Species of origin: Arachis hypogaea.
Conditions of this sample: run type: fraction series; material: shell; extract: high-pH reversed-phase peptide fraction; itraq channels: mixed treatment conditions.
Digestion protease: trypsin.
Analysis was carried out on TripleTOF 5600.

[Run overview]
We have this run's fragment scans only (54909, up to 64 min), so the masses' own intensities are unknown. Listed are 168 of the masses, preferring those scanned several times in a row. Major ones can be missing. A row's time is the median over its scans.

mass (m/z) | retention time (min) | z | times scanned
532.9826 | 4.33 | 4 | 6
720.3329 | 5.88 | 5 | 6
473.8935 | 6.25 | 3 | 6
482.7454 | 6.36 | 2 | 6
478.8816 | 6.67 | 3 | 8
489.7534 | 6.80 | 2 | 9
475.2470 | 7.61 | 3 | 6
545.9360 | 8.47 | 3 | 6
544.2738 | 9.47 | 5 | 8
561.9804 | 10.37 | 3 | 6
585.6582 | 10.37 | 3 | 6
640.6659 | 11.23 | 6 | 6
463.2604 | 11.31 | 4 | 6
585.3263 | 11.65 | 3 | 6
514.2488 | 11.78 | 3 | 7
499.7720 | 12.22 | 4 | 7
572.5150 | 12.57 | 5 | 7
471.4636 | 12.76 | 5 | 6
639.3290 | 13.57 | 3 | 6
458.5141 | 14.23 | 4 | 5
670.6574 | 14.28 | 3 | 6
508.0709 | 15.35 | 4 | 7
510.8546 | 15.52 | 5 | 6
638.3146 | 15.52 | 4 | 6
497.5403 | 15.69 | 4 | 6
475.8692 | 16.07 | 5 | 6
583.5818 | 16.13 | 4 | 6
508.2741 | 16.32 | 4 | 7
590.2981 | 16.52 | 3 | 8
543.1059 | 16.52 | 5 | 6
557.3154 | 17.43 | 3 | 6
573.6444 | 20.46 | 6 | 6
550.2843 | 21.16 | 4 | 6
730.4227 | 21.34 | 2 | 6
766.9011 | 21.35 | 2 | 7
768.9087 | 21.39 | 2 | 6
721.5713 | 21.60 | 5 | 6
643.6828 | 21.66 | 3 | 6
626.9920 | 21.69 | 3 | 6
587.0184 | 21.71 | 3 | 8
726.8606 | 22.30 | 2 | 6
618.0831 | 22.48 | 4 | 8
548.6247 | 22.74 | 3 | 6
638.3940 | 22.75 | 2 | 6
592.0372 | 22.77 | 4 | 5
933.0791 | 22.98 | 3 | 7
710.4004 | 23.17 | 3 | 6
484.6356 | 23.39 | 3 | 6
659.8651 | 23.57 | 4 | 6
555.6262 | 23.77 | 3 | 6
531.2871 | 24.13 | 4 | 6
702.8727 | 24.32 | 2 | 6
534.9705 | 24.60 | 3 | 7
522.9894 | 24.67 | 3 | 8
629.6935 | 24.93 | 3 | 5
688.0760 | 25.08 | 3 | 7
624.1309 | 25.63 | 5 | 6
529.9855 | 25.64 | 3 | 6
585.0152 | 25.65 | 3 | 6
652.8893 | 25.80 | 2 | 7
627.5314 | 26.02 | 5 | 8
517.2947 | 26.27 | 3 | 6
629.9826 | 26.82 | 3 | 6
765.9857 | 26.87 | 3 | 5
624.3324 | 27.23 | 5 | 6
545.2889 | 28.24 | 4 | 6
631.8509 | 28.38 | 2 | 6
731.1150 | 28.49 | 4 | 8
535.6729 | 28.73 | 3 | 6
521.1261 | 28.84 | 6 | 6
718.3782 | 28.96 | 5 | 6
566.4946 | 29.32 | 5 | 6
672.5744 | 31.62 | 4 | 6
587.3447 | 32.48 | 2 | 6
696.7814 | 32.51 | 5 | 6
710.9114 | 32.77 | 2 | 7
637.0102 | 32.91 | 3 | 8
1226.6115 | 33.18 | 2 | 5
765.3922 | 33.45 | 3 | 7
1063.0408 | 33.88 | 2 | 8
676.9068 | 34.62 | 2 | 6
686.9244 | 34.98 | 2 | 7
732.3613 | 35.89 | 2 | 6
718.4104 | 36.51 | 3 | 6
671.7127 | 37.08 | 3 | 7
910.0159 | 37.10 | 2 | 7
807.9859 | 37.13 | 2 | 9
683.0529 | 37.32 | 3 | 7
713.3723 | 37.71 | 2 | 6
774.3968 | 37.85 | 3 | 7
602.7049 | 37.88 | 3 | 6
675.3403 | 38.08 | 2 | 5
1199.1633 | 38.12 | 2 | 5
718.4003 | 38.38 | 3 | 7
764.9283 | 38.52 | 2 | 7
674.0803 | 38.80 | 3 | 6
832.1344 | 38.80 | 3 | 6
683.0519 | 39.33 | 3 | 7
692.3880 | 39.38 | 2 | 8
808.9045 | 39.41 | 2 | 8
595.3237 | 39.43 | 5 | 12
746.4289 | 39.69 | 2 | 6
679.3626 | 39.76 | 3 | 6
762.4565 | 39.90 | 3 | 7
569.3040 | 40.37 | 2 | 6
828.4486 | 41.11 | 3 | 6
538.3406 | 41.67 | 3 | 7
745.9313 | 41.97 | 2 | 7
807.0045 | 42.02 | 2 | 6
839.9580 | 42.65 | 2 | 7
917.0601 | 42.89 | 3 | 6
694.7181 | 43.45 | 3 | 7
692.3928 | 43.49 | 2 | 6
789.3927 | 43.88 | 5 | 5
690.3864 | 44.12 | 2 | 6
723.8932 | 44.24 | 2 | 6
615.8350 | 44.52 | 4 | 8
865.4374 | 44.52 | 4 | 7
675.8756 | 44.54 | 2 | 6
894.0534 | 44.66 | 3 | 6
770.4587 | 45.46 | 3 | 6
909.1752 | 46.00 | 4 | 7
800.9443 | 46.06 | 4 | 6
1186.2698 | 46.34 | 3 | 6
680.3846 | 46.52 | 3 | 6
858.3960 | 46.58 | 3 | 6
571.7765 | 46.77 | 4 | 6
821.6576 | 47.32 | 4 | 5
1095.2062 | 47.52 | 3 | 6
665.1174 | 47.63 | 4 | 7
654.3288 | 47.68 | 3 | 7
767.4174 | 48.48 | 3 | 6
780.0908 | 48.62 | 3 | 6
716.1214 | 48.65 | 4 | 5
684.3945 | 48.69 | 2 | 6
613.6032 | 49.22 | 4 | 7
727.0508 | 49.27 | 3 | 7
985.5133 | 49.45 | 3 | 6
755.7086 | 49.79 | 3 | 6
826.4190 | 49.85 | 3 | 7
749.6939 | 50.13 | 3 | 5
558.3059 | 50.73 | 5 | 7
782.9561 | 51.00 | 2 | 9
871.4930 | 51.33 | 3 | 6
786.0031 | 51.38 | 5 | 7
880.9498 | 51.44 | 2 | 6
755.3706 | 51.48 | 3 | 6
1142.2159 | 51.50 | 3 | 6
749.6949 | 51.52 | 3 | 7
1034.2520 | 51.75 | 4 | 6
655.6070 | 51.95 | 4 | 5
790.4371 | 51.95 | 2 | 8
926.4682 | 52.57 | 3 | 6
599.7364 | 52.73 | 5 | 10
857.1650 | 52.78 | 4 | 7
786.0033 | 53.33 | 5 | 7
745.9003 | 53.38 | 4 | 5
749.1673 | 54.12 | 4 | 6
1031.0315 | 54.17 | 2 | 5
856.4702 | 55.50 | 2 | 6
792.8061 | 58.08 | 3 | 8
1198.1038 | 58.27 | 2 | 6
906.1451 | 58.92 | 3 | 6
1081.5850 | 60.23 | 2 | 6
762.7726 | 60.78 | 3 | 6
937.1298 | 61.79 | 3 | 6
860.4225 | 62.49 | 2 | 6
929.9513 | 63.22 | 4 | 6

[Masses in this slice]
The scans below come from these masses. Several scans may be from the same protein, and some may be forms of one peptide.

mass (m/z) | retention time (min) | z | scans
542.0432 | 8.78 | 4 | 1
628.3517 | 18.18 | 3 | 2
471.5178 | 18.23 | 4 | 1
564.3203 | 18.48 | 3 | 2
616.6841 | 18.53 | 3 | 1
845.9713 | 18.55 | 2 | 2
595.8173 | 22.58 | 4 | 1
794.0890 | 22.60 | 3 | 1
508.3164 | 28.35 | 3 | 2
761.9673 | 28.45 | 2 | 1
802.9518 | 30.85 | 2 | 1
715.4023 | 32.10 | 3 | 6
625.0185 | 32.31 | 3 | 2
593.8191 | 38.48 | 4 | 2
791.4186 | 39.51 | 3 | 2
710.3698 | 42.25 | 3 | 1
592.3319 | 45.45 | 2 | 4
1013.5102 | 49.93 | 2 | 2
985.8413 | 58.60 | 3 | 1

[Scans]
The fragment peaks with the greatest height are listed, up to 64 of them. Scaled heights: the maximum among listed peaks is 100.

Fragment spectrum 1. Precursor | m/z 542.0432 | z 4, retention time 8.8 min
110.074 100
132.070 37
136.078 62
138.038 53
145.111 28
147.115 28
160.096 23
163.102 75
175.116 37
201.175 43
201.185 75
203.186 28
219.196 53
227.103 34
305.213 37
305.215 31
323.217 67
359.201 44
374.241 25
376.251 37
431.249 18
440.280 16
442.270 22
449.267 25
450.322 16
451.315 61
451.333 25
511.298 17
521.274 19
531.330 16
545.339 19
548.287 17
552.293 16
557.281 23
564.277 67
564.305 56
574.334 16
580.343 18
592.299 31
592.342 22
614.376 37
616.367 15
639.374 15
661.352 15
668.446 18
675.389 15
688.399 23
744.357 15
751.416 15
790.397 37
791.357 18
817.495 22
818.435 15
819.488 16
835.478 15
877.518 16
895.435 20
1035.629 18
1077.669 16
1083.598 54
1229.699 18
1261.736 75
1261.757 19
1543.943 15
What each peak is: 305.213 is tag ion; 431.249 is b2-H2O; 449.267 is b2; 451.315 is y1; 574.334 is y7-NH3(2+); 661.352 is b4; 688.399 is y9(2+); 790.397 is b5; 1035.629 is y6; 1261.736 is y8
Match: [iTRAQ8plex]-GSDPENPEVTIDRK[iTRAQ8plex] (strong)
Source protein: Elongation factor G, chloroplastic (Ahy_B01g053859, A0A445ASQ8)

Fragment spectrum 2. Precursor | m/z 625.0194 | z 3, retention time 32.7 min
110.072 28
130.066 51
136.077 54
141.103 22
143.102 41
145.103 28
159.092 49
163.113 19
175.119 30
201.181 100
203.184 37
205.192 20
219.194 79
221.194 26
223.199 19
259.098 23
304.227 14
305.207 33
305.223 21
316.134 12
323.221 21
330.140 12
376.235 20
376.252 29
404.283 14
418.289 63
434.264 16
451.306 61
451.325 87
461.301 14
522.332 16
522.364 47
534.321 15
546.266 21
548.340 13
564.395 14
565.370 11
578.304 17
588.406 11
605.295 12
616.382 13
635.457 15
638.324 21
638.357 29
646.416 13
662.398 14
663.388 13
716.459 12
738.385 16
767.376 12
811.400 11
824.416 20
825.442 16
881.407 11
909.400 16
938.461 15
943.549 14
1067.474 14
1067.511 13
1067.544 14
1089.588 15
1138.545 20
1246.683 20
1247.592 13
What each peak is: 159.092 is imm(W); 376.252 is b1; 451.325 is y1; 522.364 is y2; 638.357 is b3; 767.376 is b4; 824.416 is b5; 1067.511 is b7; 1138.545 is b8
Match: [iTRAQ8plex]-AFDEGWGAVIAK[iTRAQ8plex] isolated at M+1 (very strong)
Source protein: dihydropyrimidine dehydrogenase (NADP(+)) (Ahy_A05g022739, A0A445D1B7)

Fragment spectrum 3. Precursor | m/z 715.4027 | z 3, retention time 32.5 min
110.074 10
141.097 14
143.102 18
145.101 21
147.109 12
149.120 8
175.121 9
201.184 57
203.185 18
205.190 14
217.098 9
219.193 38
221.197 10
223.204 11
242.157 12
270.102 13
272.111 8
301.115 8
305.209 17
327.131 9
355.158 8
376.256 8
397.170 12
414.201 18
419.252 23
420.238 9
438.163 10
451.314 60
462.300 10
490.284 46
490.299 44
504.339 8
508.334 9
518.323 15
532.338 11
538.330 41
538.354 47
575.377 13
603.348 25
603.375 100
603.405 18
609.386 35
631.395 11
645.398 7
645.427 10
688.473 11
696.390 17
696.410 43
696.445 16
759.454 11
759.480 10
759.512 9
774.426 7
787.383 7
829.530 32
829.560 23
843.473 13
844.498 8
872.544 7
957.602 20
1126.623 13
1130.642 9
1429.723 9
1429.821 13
What each peak is: 305.209 is tag ion; 419.252 is b1; 451.314 is y1; 508.334 is y2; 518.323 is b2; 603.405 is a3; 609.386 is y3; 631.395 is b3; 696.410 is y4; 759.454 is b4; 872.544 is b5
Match: [iTRAQ8plex]-NVLQILYNGESTGK[iTRAQ8plex] (strong)
Source protein: Protein kinase domain-containing protein (Ahy_B08g094397, A0A444Y8U4)

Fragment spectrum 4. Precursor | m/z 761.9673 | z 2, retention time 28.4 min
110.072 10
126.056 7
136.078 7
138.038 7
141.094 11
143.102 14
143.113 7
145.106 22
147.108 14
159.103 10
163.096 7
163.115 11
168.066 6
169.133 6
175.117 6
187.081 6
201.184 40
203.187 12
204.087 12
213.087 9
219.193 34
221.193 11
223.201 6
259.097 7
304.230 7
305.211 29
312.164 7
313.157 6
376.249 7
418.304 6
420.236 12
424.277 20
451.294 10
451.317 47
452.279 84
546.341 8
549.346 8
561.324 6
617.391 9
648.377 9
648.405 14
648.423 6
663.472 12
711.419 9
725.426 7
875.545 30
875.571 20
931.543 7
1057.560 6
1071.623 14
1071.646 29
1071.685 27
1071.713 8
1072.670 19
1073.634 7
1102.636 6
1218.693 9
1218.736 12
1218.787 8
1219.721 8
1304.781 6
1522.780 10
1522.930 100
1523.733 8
What each peak is: 305.211 is tag ion; 451.317 is y1; 452.279 is b1; 648.405 is b3; 663.472 is y3; 875.545 is y5; 1071.685 is y7
Match: [iTRAQ8plex]-FPVPDVIK[iTRAQ8plex] (strong)
Source protein: Lipoxygenase (Ahy_A09g042344, A0A445BFL9)

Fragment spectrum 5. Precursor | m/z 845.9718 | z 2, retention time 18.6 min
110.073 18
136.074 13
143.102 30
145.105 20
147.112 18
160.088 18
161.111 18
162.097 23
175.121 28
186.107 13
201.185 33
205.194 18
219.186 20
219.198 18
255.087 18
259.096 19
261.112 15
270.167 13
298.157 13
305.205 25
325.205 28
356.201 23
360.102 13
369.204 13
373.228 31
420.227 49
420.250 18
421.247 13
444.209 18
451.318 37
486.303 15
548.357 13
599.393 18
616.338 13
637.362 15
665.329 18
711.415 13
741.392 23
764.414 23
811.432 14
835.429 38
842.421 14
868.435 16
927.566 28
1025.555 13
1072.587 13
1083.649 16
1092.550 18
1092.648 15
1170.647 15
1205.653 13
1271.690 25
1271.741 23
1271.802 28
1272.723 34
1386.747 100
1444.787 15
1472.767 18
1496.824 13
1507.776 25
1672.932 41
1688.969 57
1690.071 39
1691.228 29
What each peak is: 175.121 is y1; 420.250 is y8-NH3(2+); 486.303 is y4; 599.393 is y5; 665.329 is b4; 764.414 is b5; 927.566 is y9; 1083.649 is y11; 1205.653 is b10; 1271.741 is y13
Match: [iTRAQ8plex]-DTSGVAGTVLIPTR (strong)
Source protein: CBS domain-containing protein (Ahy_A01g000941, A0A445ELY7)

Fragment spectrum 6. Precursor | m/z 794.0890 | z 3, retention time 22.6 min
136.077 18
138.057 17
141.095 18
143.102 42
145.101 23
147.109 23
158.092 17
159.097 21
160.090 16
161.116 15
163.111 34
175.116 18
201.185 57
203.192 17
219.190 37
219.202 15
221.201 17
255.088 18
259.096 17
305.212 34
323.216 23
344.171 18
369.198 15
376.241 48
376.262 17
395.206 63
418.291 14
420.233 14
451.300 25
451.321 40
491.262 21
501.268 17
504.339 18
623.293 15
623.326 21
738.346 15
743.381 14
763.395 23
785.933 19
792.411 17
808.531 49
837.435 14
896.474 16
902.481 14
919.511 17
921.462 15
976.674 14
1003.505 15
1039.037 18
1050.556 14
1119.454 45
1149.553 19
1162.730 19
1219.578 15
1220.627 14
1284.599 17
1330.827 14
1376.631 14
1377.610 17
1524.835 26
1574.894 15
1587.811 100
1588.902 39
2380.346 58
What each peak is: 136.077 is imm(Y); 158.092 is y1-NH3; 175.116 is y1; 305.212 is tag ion; 395.206 is y3; 623.326 is y5; 738.346 is y6; 1162.730 is b6; 1330.827 is b8-H2O; 1376.631 is y12
Match: [iTRAQ8plex]-AK[iTRAQ8plex]PVSAVSYMDIDGYR (strong)
Source protein: Nudix hydrolase domain-containing protein (Ahy_B05g074950, A0A444Z068)

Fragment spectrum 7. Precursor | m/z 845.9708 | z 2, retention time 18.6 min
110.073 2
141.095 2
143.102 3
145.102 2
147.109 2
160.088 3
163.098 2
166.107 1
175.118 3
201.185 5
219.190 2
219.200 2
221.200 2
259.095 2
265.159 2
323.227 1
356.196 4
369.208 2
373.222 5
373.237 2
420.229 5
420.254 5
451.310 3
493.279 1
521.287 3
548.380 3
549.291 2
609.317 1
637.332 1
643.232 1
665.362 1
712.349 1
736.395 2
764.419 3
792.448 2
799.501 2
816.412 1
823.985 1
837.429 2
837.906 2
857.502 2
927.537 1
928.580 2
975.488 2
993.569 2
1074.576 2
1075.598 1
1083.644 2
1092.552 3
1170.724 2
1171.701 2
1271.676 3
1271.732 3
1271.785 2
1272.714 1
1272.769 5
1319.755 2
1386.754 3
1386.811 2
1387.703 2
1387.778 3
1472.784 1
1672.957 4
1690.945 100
Same precursor as scan 5 and at about the same time. The peaks in common include scan 5's b5, y1, y11 and y13.
What each peak is: 175.118 is y1; 356.196 is y3-NH3; 373.222 is y3; 420.254 is y8-NH3(2+); 521.287 is b2; 764.419 is b5; 799.501 is y7; 975.488 is b8-H2O; 1074.576 is b9-H2O; 1083.644 is y11; 1271.732 is y13
Match: [iTRAQ8plex]-DTSGVAGTVLIPTR (strong)
Source protein: CBS domain-containing protein (Ahy_A01g000941, A0A445ELY7)

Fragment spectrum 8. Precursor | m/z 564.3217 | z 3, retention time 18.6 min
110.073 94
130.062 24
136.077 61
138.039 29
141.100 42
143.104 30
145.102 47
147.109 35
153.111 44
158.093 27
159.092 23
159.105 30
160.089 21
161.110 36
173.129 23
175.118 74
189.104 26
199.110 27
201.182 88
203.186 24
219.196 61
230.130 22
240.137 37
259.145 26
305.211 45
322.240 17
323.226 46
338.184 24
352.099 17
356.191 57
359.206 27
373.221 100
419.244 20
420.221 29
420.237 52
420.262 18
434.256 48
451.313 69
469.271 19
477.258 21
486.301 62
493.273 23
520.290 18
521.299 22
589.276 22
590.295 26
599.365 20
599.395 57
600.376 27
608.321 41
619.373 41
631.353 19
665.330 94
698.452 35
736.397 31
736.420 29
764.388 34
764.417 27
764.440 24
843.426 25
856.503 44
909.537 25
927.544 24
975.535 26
The same neutral mass as scan 5, in a different charge state and at about the same time. The peaks in common include that scan's b4, b5, y1, y4 and y5.
What each peak is: 158.093 is y1-NH3; 175.118 is y1; 305.211 is tag ion; 356.191 is y3-NH3; 373.221 is y3; 420.237 is b1; 469.271 is y4-NH3; 486.301 is y4; 599.395 is y5; 608.321 is b3; 665.330 is b4; 698.452 is y6; 764.417 is b5; 909.537 is y9-H2O; 927.544 is y9
Match: [iTRAQ8plex]-DTSGVAGTVLIPTR (very strong)
Source protein: CBS domain-containing protein (Ahy_A01g000941, A0A445ELY7)

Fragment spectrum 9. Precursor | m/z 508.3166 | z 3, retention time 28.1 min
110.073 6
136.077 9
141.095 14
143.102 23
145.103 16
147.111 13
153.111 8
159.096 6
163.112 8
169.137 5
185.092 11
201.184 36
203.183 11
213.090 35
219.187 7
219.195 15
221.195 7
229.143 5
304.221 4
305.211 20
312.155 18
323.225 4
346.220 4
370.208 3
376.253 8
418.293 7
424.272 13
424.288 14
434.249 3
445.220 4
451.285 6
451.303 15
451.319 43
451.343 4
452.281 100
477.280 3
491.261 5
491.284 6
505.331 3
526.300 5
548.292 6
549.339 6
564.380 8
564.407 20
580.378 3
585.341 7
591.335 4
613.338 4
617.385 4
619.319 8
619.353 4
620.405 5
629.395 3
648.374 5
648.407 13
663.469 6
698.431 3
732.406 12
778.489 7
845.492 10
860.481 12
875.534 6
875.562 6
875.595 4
The same neutral mass as scan 4, at another charge and at about the same time. Recurring here: scan 4's b1, b3, y1, y3 and y5.
What each peak is: 305.211 is tag ion; 312.155 is int. VPD; 424.288 is a1; 451.319 is y1; 452.281 is b1; 549.339 is b2; 564.407 is y2; 620.405 is a3; 648.407 is b3; 663.469 is y3; 778.489 is y4; 860.481 is b5; 875.562 is y5
Match: [iTRAQ8plex]-FPVPDVIK[iTRAQ8plex] (very strong)
Source protein: Lipoxygenase (Ahy_A09g042344, A0A445BFL9)

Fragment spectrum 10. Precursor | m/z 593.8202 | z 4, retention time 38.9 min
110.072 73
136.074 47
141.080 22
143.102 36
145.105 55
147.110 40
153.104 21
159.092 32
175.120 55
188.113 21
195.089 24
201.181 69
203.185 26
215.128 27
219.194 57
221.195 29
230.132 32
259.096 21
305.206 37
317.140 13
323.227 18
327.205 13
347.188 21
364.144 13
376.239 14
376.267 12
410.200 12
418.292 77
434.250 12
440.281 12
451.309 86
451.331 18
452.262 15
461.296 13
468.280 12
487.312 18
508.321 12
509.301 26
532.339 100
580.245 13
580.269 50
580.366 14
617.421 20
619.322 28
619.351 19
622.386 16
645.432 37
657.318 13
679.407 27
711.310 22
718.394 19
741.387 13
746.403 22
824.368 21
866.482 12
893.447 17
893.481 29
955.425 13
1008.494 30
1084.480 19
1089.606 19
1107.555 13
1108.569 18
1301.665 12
What each peak is: 110.072 is imm(H); 175.120 is y1; 418.292 is b1; 532.339 is b2; 617.421 is a3; 645.432 is b3; 741.387 is y13-H2O(2+); 746.403 is y6; 893.481 is y7; 1008.494 is y8; 1107.555 is y9; 1301.665 is y11
Match: [iTRAQ8plex]-INIIDTPGHVDFTLEVER (strong)
Source protein: Elongation factor G, chloroplastic (Ahy_B01g053859, A0A445ASQ8)

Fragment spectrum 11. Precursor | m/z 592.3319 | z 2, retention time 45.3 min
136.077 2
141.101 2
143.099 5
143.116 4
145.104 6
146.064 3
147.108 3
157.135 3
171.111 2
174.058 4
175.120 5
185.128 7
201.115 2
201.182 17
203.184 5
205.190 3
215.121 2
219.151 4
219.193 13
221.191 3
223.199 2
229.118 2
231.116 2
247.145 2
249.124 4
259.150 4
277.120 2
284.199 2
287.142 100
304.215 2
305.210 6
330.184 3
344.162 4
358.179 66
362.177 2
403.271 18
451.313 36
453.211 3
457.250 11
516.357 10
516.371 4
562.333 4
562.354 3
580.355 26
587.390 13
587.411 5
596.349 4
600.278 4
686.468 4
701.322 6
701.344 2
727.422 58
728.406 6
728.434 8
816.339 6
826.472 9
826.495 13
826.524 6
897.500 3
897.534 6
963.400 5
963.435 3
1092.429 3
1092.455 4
What each peak is: 143.116 is int. AV-CO; 146.064 is a1; 157.135 is int. LA-CO; 171.111 is int. AV; 174.058 is b1; 185.128 is int. LA; 219.151 is int. VF-CO; 247.145 is int. VF; 249.124 is int. FE-CO; 259.150 is a2; 277.120 is int. FE; 284.199 is int. LAV; 287.142 is b2; 305.210 is tag ion; 330.184 is a3; 358.179 is b3; 451.313 is y1; 457.250 is b4; 562.354 is y2-H2O; 580.355 is y2; 727.422 is y3; 826.495 is y4; 897.534 is y5
Match: [Acetyl]-MLAVFEK[iTRAQ8plex] (very strong)
Source protein: Stem-specific protein (Ahy_B09g100169, A0A444XX06)

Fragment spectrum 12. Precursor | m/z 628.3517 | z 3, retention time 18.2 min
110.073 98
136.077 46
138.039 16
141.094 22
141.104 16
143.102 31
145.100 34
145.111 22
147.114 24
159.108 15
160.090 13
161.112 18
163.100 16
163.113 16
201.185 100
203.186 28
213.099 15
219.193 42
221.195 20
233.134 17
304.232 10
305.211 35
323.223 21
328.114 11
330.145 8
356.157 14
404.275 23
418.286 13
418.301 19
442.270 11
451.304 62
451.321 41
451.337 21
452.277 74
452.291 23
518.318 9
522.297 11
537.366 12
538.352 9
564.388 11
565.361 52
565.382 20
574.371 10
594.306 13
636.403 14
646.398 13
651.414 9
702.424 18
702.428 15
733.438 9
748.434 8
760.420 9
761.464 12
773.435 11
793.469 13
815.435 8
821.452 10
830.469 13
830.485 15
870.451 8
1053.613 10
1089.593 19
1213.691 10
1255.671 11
What each peak is: 110.073 is imm(H); 136.077 is imm(Y); 305.211 is tag ion; 451.321 is y1; 452.277 is b1; 537.366 is a2; 565.361 is b2; 594.306 is b8-H2O(2+); 702.424 is b3; 793.469 is y4; 830.485 is b5
Match: [iTRAQ8plex]-FIHAGPYDNLK[iTRAQ8plex] (very strong)
Source protein: CBS domain-containing protein (Ahy_A01g000941, A0A445ELY7)

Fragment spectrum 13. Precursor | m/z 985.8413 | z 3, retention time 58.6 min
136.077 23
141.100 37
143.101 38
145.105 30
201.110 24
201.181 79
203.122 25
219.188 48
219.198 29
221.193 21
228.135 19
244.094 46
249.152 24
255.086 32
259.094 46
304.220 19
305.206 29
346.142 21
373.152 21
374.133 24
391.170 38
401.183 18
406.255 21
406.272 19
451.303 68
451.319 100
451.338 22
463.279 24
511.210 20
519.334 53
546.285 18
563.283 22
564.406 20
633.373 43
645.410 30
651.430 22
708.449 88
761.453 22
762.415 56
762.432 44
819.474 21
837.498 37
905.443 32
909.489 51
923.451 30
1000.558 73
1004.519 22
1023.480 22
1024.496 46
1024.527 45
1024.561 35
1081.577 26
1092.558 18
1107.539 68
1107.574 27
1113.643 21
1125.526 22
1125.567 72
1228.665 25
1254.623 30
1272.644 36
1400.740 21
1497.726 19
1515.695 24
What each peak is: 136.077 is imm(Y); 406.255 is b1; 451.319 is y1; 564.406 is y2; 651.430 is y3; 708.449 is y4; 762.432 is b4; 819.474 is y5-H2O; 837.498 is y5; 909.489 is b5; 1000.558 is y6; 1024.527 is b6; 1107.574 is b7-H2O; 1113.643 is y7; 1125.567 is b7; 1228.665 is y8; 1254.623 is b8-H2O; 1272.644 is b8; 1497.726 is b10-H2O
Match: [iTRAQ8plex]-TINEFDTFQDVLDIYEGSLK[iTRAQ8plex] (very strong)
Source protein: Lipoxygenase (Ahy_A09g042344, A0A445BFL9)

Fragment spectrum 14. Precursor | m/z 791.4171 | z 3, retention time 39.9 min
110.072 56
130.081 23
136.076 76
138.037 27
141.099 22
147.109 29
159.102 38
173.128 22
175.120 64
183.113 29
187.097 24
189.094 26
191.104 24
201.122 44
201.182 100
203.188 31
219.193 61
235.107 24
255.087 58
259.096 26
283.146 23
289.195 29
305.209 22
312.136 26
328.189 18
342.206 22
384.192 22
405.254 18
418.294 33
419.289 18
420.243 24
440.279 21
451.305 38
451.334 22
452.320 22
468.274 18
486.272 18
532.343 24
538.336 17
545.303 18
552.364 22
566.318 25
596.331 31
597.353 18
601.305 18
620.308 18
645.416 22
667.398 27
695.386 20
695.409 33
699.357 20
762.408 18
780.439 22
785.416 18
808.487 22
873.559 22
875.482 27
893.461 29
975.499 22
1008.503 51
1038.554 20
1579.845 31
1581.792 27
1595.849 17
The same neutral mass as scan 10, at another charge. Shared peaks include that scan's b1, b2, y1, y7 and y8.
What each peak is: 110.072 is imm(H); 175.120 is y1; 418.294 is b1; 532.343 is b2; 645.416 is b3; 785.416 is p-H2O(3+); 893.461 is y7; 1008.503 is y8
Match: [iTRAQ8plex]-INIIDTPGHVDFTLEVER (strong)
Source protein: Elongation factor G, chloroplastic (Ahy_B01g053859, A0A445ASQ8)

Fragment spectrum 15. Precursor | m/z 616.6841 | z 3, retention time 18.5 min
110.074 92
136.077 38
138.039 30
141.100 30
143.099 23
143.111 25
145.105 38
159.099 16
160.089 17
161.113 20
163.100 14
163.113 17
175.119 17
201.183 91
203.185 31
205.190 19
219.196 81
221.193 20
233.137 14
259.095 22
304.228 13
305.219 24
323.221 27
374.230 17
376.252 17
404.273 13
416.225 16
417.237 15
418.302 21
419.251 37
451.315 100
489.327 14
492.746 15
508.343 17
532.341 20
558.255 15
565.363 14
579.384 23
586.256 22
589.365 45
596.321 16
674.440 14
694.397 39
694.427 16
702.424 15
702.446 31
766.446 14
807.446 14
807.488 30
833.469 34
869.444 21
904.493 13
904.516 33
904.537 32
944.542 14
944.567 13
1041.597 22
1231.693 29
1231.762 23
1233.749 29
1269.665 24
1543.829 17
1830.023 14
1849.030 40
What each peak is: 110.074 is imm(H); 419.251 is b1; 451.315 is y1; 508.343 is y2; 532.341 is b2; 579.384 is y3; 589.365 is b3; 694.397 is y4; 702.446 is b4; 807.488 is y5; 904.516 is b6; 944.542 is y6; 1041.597 is b7
Match: [iTRAQ8plex]-NIGIMAHIDAGK[iTRAQ8plex] (very strong)
Source protein: Elongation factor G, chloroplastic (Ahy_B01g053859, A0A445ASQ8)

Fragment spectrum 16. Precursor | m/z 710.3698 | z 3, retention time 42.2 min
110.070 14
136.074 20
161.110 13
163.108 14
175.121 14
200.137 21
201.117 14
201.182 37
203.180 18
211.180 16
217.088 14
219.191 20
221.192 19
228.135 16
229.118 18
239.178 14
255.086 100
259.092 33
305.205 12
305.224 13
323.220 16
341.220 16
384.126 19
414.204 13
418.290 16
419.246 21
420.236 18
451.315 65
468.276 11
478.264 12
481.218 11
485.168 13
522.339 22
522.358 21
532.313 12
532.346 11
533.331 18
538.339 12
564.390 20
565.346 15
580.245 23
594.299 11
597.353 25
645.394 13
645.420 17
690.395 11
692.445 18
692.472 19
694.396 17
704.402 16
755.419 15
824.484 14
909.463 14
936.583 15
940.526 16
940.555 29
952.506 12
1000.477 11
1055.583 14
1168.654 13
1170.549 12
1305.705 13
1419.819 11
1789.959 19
What each peak is: none made
Match: none found

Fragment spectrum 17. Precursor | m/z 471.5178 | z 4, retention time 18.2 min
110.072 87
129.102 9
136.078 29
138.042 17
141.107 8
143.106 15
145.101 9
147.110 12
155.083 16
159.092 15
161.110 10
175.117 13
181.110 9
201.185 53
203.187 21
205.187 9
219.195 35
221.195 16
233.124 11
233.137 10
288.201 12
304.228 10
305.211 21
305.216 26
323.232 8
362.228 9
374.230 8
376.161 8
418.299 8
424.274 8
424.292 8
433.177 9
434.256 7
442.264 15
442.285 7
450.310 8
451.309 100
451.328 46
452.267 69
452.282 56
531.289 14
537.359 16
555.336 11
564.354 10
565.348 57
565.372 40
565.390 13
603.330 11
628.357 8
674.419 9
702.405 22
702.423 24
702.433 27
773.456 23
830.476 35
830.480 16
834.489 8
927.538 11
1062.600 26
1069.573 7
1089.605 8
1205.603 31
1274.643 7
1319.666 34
Same neutral mass as scan 12, at another charge and at about the same time. Shared peaks include that scan's b1, b2, b3 and b5.
What each peak is: 110.072 is imm(H); 136.078 is imm(Y); 305.211 is tag ion; 424.292 is a1; 452.282 is b1; 565.372 is b2; 628.357 is p(3+); 674.419 is a3; 702.423 is b3; 773.456 is b4; 830.480 is b5; 927.538 is b6; 1205.603 is b8; 1319.666 is b9
Match: [iTRAQ8plex]-FIHAGPYDNLK[iTRAQ8plex] (very strong)
Source protein: CBS domain-containing protein (Ahy_A01g000941, A0A445ELY7)

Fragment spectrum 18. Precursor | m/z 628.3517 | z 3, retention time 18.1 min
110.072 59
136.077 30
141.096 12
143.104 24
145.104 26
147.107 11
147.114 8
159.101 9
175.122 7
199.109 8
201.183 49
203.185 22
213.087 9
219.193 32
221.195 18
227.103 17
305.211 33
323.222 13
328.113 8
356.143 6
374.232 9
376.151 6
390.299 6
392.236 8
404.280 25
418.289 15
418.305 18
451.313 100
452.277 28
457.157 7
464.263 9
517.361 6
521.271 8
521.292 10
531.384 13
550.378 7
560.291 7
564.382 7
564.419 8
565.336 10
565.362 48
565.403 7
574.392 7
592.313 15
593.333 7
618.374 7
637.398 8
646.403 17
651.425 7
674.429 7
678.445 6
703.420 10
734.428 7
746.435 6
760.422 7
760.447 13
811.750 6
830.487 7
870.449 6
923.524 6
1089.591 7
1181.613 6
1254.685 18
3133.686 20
Same precursor as scan 12 and at about the same time. The peaks in common include that scan's b1, b2, b5 and y1.
What each peak is: 110.072 is imm(H); 136.077 is imm(Y); 305.211 is tag ion; 451.313 is y1; 452.277 is b1; 464.263 is b6(2+); 565.362 is b2; 674.429 is a3; 678.445 is y3; 830.487 is b5
Match: [iTRAQ8plex]-FIHAGPYDNLK[iTRAQ8plex] (very strong)
Source protein: CBS domain-containing protein (Ahy_A01g000941, A0A445ELY7)

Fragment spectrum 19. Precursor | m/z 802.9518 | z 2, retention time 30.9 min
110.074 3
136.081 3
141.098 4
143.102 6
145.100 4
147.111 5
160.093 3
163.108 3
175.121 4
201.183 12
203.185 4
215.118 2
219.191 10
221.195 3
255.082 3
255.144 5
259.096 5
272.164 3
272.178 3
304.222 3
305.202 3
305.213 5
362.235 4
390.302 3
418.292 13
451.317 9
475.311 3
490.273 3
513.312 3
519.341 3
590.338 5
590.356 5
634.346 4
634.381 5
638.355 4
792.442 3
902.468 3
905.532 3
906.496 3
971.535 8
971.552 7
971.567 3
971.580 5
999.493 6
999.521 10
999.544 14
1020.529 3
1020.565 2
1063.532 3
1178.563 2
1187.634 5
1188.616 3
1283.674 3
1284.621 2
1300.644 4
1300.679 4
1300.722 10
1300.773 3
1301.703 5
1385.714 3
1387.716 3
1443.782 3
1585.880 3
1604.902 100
What each peak is: 175.121 is y1; 255.144 is y2-NH3; 305.213 is tag ion; 390.302 is a1; 418.292 is b1; 519.341 is b2; 634.381 is b3; 792.442 is b5; 905.532 is b6; 971.552 is y9; 1187.634 is y11
Match: [iTRAQ8plex]-LTDGTLSEVLPR (strong)
Source protein: CBS domain-containing protein (Ahy_A01g000941, A0A445ELY7)

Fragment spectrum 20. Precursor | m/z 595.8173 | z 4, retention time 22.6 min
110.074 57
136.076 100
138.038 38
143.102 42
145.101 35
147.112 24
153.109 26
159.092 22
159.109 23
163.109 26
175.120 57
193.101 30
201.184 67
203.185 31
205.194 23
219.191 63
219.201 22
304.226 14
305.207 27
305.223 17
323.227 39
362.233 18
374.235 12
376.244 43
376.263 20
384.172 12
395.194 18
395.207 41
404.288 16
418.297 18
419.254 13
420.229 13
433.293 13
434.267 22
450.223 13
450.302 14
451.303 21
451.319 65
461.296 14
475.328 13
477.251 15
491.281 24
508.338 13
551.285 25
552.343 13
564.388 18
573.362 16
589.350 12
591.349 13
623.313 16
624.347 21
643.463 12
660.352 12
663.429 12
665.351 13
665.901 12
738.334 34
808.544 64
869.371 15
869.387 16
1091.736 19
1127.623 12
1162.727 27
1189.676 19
Same neutral mass as scan 6, at another charge and at about the same time. Recurring here: scan 6's b6, y1, y3, y5 and y6.
What each peak is: 136.076 is imm(Y); 175.120 is y1; 376.244 is b1; 395.207 is y3; 573.362 is b6-NH3(2+); 623.313 is y5; 738.334 is y6; 808.544 is b2; 869.387 is y7; 1162.727 is b6
Match: [iTRAQ8plex]-AK[iTRAQ8plex]PVSAVSYMDIDGYR (very strong)
Source protein: Nudix hydrolase domain-containing protein (Ahy_B05g074950, A0A444Z068)

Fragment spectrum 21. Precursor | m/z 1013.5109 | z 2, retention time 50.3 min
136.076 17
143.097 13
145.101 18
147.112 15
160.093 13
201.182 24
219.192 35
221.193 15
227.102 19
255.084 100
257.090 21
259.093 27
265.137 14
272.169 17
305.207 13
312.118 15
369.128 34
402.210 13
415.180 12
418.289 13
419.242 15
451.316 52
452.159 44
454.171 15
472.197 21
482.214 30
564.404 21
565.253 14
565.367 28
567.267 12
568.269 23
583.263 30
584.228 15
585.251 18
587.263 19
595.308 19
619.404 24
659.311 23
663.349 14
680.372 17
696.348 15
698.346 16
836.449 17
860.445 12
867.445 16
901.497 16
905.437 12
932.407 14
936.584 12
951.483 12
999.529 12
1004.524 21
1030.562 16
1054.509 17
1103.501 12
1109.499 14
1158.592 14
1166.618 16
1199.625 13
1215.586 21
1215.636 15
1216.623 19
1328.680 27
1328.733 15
What each peak is: none made
Match: unassigned

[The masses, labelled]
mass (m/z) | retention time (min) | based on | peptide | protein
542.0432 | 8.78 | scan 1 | [iTRAQ8plex]-GSDPENPEVTIDRK[iTRAQ8plex] | Elongation factor G, chloroplastic (A0A445ASQ8)
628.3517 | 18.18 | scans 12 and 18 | [iTRAQ8plex]-FIHAGPYDNLK[iTRAQ8plex] | CBS domain-containing protein (A0A445ELY7)
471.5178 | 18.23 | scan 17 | [iTRAQ8plex]-FIHAGPYDNLK[iTRAQ8plex] | CBS domain-containing protein (A0A445ELY7)
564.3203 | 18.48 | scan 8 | [iTRAQ8plex]-DTSGVAGTVLIPTR | CBS domain-containing protein (A0A445ELY7)
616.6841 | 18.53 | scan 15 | [iTRAQ8plex]-NIGIMAHIDAGK[iTRAQ8plex] | Elongation factor G, chloroplastic (A0A445ASQ8)
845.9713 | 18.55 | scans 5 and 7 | [iTRAQ8plex]-DTSGVAGTVLIPTR | CBS domain-containing protein (A0A445ELY7)
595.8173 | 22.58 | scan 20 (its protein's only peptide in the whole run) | [iTRAQ8plex]-AK[iTRAQ8plex]PVSAVSYMDIDGYR | Nudix hydrolase domain-containing protein (A0A444Z068) (rests on one peptide)
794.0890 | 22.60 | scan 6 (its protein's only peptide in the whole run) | [iTRAQ8plex]-AK[iTRAQ8plex]PVSAVSYMDIDGYR | Nudix hydrolase domain-containing protein (A0A444Z068) (rests on one peptide)
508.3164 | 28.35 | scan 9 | [iTRAQ8plex]-FPVPDVIK[iTRAQ8plex] | Lipoxygenase (A0A445BFL9)
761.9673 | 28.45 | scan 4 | [iTRAQ8plex]-FPVPDVIK[iTRAQ8plex] | Lipoxygenase (A0A445BFL9)
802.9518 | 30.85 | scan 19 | [iTRAQ8plex]-LTDGTLSEVLPR | CBS domain-containing protein (A0A445ELY7)
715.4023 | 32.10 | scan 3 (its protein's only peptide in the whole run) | [iTRAQ8plex]-NVLQILYNGESTGK[iTRAQ8plex] | Protein kinase domain-containing protein (A0A444Y8U4) (rests on one peptide)
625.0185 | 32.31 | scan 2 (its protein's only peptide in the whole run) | [iTRAQ8plex]-AFDEGWGAVIAK[iTRAQ8plex] isolated at M+1 | dihydropyrimidine dehydrogenase (NADP(+)) (A0A445D1B7) (rests on one peptide)
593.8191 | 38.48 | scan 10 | [iTRAQ8plex]-INIIDTPGHVDFTLEVER | Elongation factor G, chloroplastic (A0A445ASQ8)
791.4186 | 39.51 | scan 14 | [iTRAQ8plex]-INIIDTPGHVDFTLEVER | Elongation factor G, chloroplastic (A0A445ASQ8)
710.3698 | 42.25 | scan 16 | unknown | -
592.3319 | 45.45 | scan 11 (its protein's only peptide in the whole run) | [Acetyl]-MLAVFEK[iTRAQ8plex] | Stem-specific protein (A0A444XX06) (rests on one peptide)
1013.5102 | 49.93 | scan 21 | unknown | -
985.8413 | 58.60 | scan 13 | [iTRAQ8plex]-TINEFDTFQDVLDIYEGSLK[iTRAQ8plex] | Lipoxygenase (A0A445BFL9)

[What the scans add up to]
- Scans 1, 10, 14 and 15: 3 peptides of Elongation factor G, chloroplastic (Ahy_B01g053859, A0A445ASQ8). These scans cover residues 96-107, 161-178 and 374-387 of its 781 residues.
- Scans 4, 9 and 13: 2 peptides of Lipoxygenase (Ahy_A09g042344, A0A445BFL9). These scans cover residues 300-319 and 352-359 of its 871 residues.
- Scans 5, 7, 8, 12, 17, 18 and 19: 3 peptides of CBS domain-containing protein (Ahy_A01g000941, A0A445ELY7). These scans cover residues 11-24, 143-154 and 278-288 of its 499 residues.